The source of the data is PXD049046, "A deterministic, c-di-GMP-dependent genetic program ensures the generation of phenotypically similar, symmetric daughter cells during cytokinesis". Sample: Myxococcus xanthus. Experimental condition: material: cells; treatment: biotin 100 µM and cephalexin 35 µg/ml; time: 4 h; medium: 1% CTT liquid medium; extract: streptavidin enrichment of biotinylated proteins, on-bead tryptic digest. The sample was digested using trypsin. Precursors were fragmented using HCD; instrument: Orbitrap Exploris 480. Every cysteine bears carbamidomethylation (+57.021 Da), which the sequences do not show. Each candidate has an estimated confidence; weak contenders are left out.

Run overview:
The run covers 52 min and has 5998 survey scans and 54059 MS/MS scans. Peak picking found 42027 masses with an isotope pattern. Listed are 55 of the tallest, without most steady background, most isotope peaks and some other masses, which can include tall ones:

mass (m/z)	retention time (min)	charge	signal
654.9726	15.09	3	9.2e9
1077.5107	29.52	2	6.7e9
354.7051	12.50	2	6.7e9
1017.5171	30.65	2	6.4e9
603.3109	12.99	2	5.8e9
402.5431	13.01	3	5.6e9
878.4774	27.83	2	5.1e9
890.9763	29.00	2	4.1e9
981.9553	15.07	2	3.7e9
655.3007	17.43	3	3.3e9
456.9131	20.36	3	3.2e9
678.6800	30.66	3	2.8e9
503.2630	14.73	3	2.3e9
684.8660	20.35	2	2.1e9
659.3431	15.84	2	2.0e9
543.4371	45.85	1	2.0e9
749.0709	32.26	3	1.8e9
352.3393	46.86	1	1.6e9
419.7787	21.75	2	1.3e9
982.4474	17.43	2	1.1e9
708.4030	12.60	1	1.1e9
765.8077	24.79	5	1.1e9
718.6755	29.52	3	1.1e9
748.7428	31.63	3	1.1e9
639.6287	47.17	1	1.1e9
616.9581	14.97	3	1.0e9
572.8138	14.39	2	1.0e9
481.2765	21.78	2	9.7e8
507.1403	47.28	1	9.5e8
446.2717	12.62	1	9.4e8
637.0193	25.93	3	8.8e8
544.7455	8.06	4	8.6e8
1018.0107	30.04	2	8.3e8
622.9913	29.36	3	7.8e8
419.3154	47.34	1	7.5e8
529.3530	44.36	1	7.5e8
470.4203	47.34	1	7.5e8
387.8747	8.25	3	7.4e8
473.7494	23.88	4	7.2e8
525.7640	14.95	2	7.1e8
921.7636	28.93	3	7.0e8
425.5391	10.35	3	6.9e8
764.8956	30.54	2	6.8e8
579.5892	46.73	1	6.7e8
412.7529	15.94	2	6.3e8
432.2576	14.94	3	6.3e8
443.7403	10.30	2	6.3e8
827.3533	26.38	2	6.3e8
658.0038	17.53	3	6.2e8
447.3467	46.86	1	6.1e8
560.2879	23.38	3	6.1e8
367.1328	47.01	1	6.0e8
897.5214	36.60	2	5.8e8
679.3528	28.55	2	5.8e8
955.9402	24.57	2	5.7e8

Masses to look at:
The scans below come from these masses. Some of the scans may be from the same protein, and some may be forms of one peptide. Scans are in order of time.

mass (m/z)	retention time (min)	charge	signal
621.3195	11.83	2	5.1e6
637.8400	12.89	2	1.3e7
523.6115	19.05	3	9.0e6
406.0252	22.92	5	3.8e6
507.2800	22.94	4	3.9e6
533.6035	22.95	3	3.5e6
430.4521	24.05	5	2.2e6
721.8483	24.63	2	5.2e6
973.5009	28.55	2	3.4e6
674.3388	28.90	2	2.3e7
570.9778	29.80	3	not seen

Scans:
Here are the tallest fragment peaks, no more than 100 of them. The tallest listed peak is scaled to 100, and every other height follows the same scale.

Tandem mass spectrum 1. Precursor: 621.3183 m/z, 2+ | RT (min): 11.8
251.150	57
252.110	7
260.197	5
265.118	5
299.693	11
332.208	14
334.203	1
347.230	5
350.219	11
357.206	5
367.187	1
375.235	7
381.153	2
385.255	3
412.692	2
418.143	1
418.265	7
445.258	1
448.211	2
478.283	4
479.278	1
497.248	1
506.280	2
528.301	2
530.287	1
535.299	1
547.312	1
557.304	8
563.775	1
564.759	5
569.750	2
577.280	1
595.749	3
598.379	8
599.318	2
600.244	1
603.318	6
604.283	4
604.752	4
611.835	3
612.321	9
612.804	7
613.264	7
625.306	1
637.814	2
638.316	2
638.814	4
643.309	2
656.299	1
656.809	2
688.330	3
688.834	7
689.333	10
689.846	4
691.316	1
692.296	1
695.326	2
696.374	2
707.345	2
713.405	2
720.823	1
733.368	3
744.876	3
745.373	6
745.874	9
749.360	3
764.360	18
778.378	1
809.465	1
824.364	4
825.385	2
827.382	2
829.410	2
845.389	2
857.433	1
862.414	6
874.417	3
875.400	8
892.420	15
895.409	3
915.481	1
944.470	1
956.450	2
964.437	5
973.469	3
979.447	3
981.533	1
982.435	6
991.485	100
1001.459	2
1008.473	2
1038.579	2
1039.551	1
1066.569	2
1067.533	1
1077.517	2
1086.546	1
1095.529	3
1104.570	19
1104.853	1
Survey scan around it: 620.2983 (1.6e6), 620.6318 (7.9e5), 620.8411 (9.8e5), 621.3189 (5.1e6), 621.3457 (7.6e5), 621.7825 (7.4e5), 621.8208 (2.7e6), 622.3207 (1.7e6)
Annotated peaks:
260.197,y(2)
347.230,y(3)
418.265,y(4)
547.312,y(5)
707.345,y(6)
764.360,y(7)
892.420,y(8)
991.485,y(9)
1104.570,y(10)
251.150,b(2)
350.219,b(3)
478.283,b(4)
535.299,b(5)
695.326,b(6)
824.364,b(7)
412.692,b(7)(2+)
895.409,b(8)
448.211,b(8)(2+)
982.435,b(9)
1095.529,b(10)
530.287,y(5)-17
689.333,y(6)-18
874.417,y(8)-18
875.400,y(8)-17
973.469,y(9)-18
1086.546,y(10)-18
332.208,b(3)-18
964.437,b(9)-18
1077.517,b(10)-18
1067.533,a(10)
612.321,precursor-18(2+)
612.804,precursor-17(2+)
418.143,int. GCEA
Sequences that fit: {"HIVQGCEASLK": "high"}
Protein: Oxidoreductase, aldo/keto reductase family (MXAN_4003, Q1D590)

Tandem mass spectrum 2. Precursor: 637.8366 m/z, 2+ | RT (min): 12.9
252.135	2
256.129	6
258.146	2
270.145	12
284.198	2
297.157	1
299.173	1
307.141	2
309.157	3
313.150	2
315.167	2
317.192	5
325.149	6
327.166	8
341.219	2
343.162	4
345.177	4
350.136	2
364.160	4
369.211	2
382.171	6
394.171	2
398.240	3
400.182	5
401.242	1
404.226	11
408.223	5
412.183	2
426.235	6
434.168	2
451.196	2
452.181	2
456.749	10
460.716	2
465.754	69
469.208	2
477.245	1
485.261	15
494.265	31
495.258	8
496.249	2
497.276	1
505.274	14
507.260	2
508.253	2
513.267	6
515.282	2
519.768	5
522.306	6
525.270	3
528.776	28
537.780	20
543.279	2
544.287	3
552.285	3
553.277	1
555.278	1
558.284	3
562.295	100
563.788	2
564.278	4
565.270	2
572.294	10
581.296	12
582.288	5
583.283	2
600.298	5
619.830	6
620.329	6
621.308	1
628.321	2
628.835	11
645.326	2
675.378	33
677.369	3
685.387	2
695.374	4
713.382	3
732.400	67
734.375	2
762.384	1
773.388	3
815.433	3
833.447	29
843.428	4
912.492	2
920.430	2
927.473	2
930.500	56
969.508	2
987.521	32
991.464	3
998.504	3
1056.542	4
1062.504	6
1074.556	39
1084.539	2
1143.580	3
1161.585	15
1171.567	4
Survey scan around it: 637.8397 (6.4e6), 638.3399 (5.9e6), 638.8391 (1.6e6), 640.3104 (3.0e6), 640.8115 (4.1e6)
Annotated peaks:
317.192,y(3)
404.226,y(4)
505.274,y(5)
562.295,y(6)
675.378,y(7)
732.400,y(8)
833.447,y(9)
930.500,y(10)
465.754,y(10)(2+)
987.521,y(11)
494.265,y(11)(2+)
1074.556,y(12)
537.780,y(12)(2+)
1161.585,y(13)
581.296,y(13)(2+)
345.177,b(4)
543.279,b(6)
600.298,b(7)
713.382,b(8)
544.287,y(6)-18
815.433,y(9)-18
408.223,y(9)-18(2+)
912.492,y(10)-18
456.749,y(10)-18(2+)
969.508,y(11)-18
485.261,y(11)-18(2+)
1056.542,y(12)-18
528.776,y(12)-18(2+)
1143.580,y(13)-18
572.294,y(13)-18(2+)
270.145,b(3)-18
327.166,b(4)-18
525.270,b(6)-18
582.288,b(7)-18
695.374,b(8)-18
515.282,a(6)
685.387,a(8)
628.835,precursor-18(2+)
256.129,int. GPT
313.150,int. GPTG
343.162,int. SGPT
369.211,int. PTGL
426.235,int. PTGLG
Sequences that fit: {"LSSGPTGLGTSAAR": "high"}
Protein: Terpene synthase (MXAN_6247, Q1CYZ7)

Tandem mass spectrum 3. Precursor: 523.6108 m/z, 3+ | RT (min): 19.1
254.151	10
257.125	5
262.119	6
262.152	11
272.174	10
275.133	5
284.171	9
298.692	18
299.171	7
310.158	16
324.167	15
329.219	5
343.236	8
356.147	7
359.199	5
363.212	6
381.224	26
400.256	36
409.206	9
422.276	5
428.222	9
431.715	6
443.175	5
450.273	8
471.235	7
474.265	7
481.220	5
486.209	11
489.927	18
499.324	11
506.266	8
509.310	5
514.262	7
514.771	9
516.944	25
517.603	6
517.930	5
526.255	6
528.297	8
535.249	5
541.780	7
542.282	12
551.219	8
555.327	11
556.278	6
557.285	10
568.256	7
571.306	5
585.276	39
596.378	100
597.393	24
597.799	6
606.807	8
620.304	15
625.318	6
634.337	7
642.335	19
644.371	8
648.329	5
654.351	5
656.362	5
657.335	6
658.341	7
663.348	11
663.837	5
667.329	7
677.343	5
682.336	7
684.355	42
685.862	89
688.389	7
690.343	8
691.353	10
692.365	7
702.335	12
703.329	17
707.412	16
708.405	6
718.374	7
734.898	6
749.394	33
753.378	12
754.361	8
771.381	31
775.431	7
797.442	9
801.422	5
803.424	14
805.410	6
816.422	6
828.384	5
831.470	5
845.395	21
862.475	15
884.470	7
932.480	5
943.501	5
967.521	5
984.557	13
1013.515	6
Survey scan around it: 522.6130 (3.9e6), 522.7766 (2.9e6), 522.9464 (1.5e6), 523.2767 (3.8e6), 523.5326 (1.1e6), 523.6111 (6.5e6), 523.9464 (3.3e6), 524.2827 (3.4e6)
Annotated peaks:
343.236,y(3)
400.256,y(4)
499.324,y(5)
596.378,y(6)
298.692,y(6)(2+)
984.557,y(9)
654.351,y(12)(2+)
262.119,b(2)
486.209,b(4)
585.276,b(5)
682.336,b(6)
845.395,b(7)
707.412,y(7)-17
967.521,y(9)-17
568.256,b(5)-17
557.285,a(5)
517.603,precursor-18(3+)
517.930,precursor-17(3+)
254.151,int. PVG
324.167,int. SHV
450.273,int. PVGPV
471.235,int. FSHV
Sequences that fit: {"NFSHVPYQPVGPVK": "high"}
Protein: Terpene synthase (MXAN_6247, Q1CYZ7)

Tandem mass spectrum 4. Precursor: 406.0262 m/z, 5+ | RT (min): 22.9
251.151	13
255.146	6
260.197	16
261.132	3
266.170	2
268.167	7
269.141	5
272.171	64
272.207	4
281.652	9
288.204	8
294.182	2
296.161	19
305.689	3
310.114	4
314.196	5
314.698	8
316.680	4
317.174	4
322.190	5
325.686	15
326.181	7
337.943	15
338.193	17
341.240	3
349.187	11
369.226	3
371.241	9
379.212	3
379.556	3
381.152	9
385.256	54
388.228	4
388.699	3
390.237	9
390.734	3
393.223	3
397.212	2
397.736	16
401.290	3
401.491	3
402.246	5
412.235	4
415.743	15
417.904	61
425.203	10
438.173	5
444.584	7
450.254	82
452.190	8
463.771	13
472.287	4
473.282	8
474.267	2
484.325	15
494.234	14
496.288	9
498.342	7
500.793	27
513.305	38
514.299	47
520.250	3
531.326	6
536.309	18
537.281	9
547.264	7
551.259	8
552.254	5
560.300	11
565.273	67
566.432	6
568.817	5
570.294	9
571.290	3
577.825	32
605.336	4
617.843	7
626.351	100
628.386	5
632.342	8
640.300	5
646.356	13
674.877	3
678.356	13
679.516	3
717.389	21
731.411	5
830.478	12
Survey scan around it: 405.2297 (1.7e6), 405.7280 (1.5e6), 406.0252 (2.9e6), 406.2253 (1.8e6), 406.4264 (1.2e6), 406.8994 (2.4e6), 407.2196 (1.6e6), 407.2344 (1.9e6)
Annotated peaks:
288.204,y(2)
385.256,y(3)
390.237,y(6)(2+)
463.771,y(7)(2+)
513.305,y(8)(2+)
577.825,y(9)(2+)
626.351,y(10)(2+)
417.904,y(10)(3+)
674.877,y(11)(2+)
450.254,y(11)(3+)
322.190,b(3)
379.212,b(4)
494.234,b(5)
565.273,b(6)
678.356,b(7)
568.817,y(9)-18(2+)
617.843,y(10)-17(2+)
547.264,b(6)-18
537.281,a(6)
310.114,int. HGD
381.152,int. AHGD
570.294,int. PPEVF
Sequences that fit: {"LAHGDALPPEVFHTRPIR": "high"}
Protein: Terpene synthase (MXAN_6247, Q1CYZ7)
Apparently also in the isolation window: FAGLLADDRLK (3+, m/z 406.90): y(2) 260.197, y(4) 531.326, y(5) 646.356, y(6) 717.389, y(7) 830.478

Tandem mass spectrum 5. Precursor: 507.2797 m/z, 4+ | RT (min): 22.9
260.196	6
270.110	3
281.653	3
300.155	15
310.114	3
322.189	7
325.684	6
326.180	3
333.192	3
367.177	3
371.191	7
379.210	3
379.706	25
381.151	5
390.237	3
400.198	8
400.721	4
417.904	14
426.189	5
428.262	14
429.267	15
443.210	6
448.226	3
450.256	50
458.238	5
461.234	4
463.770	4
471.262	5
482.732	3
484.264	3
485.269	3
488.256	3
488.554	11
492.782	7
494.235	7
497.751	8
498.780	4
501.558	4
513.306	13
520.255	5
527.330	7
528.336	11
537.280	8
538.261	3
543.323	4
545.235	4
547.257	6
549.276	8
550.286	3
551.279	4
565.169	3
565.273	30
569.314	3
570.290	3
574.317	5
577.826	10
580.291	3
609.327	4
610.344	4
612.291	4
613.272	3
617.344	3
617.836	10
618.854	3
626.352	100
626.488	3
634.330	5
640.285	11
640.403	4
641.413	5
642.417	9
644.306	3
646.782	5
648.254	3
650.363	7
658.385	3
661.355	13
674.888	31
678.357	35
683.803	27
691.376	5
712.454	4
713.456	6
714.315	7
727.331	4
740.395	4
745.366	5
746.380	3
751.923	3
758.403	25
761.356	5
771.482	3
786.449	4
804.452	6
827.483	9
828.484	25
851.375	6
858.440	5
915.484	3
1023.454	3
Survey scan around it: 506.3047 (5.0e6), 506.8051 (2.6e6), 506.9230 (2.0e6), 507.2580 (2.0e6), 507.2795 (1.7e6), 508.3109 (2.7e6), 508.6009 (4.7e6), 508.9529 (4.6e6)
The same neutral mass as scan 4, at another charge and at about the same time. The peaks in common include scan 4's y(6)(2+), y(7)(2+), y(8)(2+), y(9)(2+), y(10)(2+), y(10)(3+), y(11)(2+) and y(11)(3+).
Annotated peaks:
390.237,y(6)(2+)
463.770,y(7)(2+)
513.306,y(8)(2+)
577.826,y(9)(2+)
626.352,y(10)(2+)
417.904,y(10)(3+)
674.888,y(11)(2+)
450.256,y(11)(3+)
322.189,b(3)
379.210,b(4)
494.235,b(5)
565.273,b(6)
678.357,b(7)
569.314,y(9)-17(2+)
617.344,y(10)-18(2+)
617.836,y(10)-17(2+)
547.257,b(6)-18
537.280,a(6)
650.363,a(7)
310.114,int. HGD
381.151,int. AHGD
570.290,int. PPEVF
Sequences that fit: {"LAHGDALPPEVFHTRPIR": "high"}
Protein: Terpene synthase (MXAN_6247, Q1CYZ7)
Apparently also in the isolation window: ALDALVPVGR (2+, m/z 505.80): b(3) 300.155, b(4) 371.191, y(4) 428.262, y(5) 527.330

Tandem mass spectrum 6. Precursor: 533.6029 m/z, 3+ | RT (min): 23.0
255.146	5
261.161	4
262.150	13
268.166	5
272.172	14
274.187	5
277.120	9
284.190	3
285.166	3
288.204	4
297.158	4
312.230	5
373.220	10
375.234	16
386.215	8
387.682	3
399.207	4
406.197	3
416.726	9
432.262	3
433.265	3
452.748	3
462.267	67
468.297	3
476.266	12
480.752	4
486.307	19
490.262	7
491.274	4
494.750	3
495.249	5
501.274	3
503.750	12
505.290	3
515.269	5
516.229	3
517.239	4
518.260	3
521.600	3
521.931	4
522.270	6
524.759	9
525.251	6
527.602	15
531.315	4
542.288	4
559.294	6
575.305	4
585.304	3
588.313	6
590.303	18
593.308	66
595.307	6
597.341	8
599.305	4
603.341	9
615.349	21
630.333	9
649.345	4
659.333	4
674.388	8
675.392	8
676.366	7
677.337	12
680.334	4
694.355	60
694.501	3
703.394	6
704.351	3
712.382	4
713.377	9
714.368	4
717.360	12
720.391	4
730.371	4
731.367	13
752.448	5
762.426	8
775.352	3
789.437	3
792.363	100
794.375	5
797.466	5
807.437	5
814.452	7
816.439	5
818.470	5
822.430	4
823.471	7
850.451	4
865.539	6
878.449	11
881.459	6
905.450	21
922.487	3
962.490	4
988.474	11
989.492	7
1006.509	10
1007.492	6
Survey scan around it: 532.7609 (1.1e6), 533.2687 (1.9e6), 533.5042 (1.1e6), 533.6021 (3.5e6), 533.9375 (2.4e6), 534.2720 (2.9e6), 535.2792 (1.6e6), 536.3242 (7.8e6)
Annotated peaks:
262.150,y(2)
375.234,y(3)
462.267,y(4)
593.308,y(5)
297.158,y(5)(2+)
694.355,y(6)
807.437,y(7)
285.166,b(2)
386.215,b(3)
590.303,b(5)
677.337,b(6)
792.363,b(7)
905.450,b(8)
503.750,b(9)(2+)
789.437,y(7)-18
524.759,y(10)-18(2+)
525.251,y(10)-17(2+)
515.269,b(4)-18
659.333,b(6)-18
387.682,b(7)-18(2+)
988.474,b(9)-18
494.750,b(9)-18(2+)
649.345,a(6)
527.602,precursor-18(3+)
Sequences that fit: {"RQTFGSDLTMSLSR": "high"}
Protein: Terpene synthase (MXAN_6247, Q1CYZ7)

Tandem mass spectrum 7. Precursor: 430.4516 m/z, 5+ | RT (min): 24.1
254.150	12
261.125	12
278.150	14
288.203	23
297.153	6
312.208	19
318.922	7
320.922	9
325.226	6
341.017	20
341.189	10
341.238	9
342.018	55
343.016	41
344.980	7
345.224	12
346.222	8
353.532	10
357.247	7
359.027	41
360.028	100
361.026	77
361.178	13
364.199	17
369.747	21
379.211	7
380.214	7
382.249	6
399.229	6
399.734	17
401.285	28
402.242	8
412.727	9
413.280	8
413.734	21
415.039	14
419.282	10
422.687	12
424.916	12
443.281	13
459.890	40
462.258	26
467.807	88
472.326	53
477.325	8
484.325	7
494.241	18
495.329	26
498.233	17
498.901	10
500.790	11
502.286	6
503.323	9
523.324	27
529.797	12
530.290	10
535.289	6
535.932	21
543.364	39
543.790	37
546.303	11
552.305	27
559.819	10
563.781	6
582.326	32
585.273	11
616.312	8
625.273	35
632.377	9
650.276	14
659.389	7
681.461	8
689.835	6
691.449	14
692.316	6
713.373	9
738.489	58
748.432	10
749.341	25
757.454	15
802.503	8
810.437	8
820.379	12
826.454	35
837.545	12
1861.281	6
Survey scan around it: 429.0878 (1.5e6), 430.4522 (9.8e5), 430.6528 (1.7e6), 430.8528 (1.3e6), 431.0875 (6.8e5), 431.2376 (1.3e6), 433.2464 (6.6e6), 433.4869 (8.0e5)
Annotated peaks:
357.247,y(3)
681.461,y(6)
341.238,y(6)(2+)
738.489,y(7)
369.747,y(7)(2+)
837.545,y(8)
419.282,y(8)(2+)
467.807,y(9)(2+)
312.208,y(9)(3+)
364.199,b(6)(2+)
826.454,b(7)
413.734,b(7)(2+)
462.258,b(8)(2+)
543.790,b(9)(2+)
523.324,y(10)-17(2+)
254.150,int. PVG
Sequences that fit: {"LKNFSHVPYQPVGPVKLPK": "high"}
Protein: Terpene synthase (MXAN_6247, Q1CYZ7)

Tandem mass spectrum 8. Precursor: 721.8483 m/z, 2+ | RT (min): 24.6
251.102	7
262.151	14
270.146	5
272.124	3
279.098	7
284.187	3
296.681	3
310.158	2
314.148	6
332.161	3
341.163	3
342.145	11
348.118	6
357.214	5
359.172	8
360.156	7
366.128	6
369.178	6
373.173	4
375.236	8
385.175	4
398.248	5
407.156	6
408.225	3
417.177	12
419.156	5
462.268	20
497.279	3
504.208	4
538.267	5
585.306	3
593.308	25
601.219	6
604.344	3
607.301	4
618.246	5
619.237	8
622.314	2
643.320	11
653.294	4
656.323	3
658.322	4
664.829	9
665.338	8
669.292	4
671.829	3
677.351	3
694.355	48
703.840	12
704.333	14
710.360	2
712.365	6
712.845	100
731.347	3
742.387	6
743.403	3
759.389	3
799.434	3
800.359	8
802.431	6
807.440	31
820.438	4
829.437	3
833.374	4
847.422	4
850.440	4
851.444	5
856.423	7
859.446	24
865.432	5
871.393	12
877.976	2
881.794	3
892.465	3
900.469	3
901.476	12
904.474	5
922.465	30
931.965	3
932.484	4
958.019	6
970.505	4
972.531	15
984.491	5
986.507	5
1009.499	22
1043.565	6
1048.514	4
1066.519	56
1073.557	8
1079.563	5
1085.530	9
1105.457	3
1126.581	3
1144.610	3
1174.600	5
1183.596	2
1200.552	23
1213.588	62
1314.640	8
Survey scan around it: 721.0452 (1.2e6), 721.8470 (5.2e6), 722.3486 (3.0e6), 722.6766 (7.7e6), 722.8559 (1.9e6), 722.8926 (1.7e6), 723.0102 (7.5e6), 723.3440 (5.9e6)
Against scan 6, this peptide measures about 156.10 Da lighter. The peaks in common include scan 6's y(2), y(3), y(4), y(5), y(6) and y(7).
Annotated peaks:
262.151,y(2)
375.236,y(3)
462.268,y(4)
593.308,y(5)
694.355,y(6)
807.440,y(7)
922.465,y(8)
1009.499,y(9)
1066.519,y(10)
1213.588,y(11)
607.301,y(11)(2+)
1314.640,y(12)
1048.514,y(10)-18
359.172,b(3)-18
360.156,b(3)-17
417.177,b(4)-17
504.208,b(5)-17
618.246,b(6)-18
619.237,b(6)-17
833.374,b(8)-17
712.845,precursor-18(2+)
332.161,int. MSL
373.173,int. GSDL
407.156,int. FGSD
Sequences that fit: {"QTFGSDLTMSLSR": "high"}
Protein: Terpene synthase (MXAN_6247, Q1CYZ7)

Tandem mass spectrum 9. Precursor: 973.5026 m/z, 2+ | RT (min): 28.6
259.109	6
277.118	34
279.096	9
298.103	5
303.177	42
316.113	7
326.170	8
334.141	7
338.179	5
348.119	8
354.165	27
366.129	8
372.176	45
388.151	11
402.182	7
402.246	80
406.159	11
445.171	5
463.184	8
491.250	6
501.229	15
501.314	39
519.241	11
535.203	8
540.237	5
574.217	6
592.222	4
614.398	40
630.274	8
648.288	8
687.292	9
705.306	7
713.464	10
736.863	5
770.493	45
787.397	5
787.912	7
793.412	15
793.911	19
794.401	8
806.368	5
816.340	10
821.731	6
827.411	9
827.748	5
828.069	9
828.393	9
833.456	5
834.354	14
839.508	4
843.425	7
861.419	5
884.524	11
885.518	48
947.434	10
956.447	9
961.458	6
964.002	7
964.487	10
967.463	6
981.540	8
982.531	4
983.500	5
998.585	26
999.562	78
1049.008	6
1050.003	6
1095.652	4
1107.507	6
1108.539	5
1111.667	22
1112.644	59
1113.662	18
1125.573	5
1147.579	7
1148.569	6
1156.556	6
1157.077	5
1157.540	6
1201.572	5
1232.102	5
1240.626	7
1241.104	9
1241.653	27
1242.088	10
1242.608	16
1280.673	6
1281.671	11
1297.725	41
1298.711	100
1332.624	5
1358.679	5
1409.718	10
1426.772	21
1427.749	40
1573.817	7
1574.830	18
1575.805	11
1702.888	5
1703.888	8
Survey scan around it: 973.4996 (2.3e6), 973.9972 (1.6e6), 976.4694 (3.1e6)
Annotated peaks:
303.177,y(2)
402.246,y(3)
501.314,y(4)
614.398,y(5)
713.464,y(6)
770.493,y(7)
885.518,y(8)
999.562,y(9)
1112.644,y(10)
1298.711,y(12)
1427.749,y(13)
1574.830,y(14)
787.912,y(14)(2+)
1703.888,y(15)
372.176,b(3)
519.241,b(4)
648.288,b(5)
705.306,b(6)
834.354,b(7)
947.434,b(8)
982.531,y(9)-17
1281.671,y(12)-17
1409.718,y(13)-18
843.425,y(15)-18(2+)
354.165,b(3)-18
501.229,b(4)-18
630.274,b(5)-18
687.292,b(6)-18
816.340,b(7)-18
491.250,a(4)
964.487,precursor-18(2+)
259.109,int. EF-18
277.118,int. EF
298.103,int. EGE-18
316.113,int. EGE
334.141,int. FEG
388.151,int. EFE-18
406.159,int. EFE
463.184,int. EFEG
Sequences that fit: {"EIEFEGELNN[Deamidated]GVLVVQR": "fairly high"}
Protein: Terpene synthase (MXAN_6247, Q1CYZ7)

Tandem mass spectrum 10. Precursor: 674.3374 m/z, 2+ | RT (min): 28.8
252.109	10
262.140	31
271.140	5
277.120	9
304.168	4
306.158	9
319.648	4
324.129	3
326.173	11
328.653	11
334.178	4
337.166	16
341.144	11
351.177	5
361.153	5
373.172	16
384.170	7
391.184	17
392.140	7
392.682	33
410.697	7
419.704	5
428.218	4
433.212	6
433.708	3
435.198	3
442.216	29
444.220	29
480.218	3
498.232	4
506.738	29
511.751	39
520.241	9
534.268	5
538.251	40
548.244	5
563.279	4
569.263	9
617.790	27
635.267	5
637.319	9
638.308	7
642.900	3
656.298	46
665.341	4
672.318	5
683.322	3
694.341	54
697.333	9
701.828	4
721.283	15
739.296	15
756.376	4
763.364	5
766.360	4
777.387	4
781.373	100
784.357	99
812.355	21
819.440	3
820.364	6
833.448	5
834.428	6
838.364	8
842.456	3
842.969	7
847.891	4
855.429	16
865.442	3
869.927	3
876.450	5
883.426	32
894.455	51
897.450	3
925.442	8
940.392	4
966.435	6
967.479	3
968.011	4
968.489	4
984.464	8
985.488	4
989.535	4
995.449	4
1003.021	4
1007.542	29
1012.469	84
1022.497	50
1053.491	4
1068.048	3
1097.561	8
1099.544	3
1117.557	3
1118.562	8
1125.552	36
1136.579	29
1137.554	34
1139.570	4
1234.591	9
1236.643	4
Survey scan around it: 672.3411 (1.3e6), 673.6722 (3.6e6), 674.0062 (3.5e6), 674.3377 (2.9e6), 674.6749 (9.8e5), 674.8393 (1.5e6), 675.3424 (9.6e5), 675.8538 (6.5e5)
Annotated peaks:
306.158,y(2)
435.198,y(3)
534.268,y(4)
697.333,y(5)
812.355,y(6)
925.442,y(7)
1022.497,y(8)
511.751,y(8)(2+)
569.263,y(9)(2+)
1234.591,y(10)
617.790,y(10)(2+)
326.173,b(3)
Sequences that fit: {"IPDPIDYVEMR": "fairly high"}
Protein: Terpene synthase (MXAN_6247, Q1CYZ7)

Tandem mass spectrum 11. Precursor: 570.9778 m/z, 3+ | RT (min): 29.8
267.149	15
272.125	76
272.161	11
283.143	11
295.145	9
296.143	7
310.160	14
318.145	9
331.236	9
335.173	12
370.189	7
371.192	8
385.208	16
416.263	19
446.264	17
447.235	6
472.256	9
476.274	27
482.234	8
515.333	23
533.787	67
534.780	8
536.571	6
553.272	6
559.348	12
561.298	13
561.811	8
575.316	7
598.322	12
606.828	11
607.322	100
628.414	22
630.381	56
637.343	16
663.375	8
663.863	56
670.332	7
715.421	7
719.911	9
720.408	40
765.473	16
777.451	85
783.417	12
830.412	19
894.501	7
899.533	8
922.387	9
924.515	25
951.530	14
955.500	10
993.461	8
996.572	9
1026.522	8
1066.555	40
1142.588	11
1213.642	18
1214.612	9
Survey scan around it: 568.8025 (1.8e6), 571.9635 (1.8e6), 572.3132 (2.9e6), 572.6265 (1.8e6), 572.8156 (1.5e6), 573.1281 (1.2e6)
Annotated peaks: nothing assigned
Sequences that fit: no peptide assigned
A peptide near this m/z would explain some peaks: GSAFFAIDLAK (2+, m/z 570.31): y(3) 331.236, y(4) 446.264, y(5) 559.348, y(6) 630.381, y(7) 777.451, y(8) 924.515

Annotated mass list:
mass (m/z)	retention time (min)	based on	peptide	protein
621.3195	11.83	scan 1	HIVQGCEASLK	Oxidoreductase, aldo/keto reductase family (Q1D590)
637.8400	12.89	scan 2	LSSGPTGLGTSAAR	Terpene synthase (Q1CYZ7)
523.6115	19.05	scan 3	NFSHVPYQPVGPVK	Terpene synthase (Q1CYZ7)
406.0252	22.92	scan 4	LAHGDALPPEVFHTRPIR	Terpene synthase (Q1CYZ7)
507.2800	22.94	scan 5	LAHGDALPPEVFHTRPIR	Terpene synthase (Q1CYZ7)
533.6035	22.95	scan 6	RQTFGSDLTMSLSR	Terpene synthase (Q1CYZ7)
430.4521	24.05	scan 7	LKNFSHVPYQPVGPVKLPK	Terpene synthase (Q1CYZ7)
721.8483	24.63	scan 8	QTFGSDLTMSLSR	Terpene synthase (Q1CYZ7)
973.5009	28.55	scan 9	EIEFEGELNN[Deamidated]GVLVVQR	Terpene synthase (Q1CYZ7)
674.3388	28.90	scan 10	IPDPIDYVEMR	Terpene synthase (Q1CYZ7)
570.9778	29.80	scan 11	not assigned	-

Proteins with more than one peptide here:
- Scans 2, 3, 4, 5, 6, 7, 8, 9 and 10: 8 peptides of Terpene synthase (MXAN_6247, Q1CYZ7). These scans cover residues 374-392, 562-604, 626-642 and 730-743 of its 755 residues.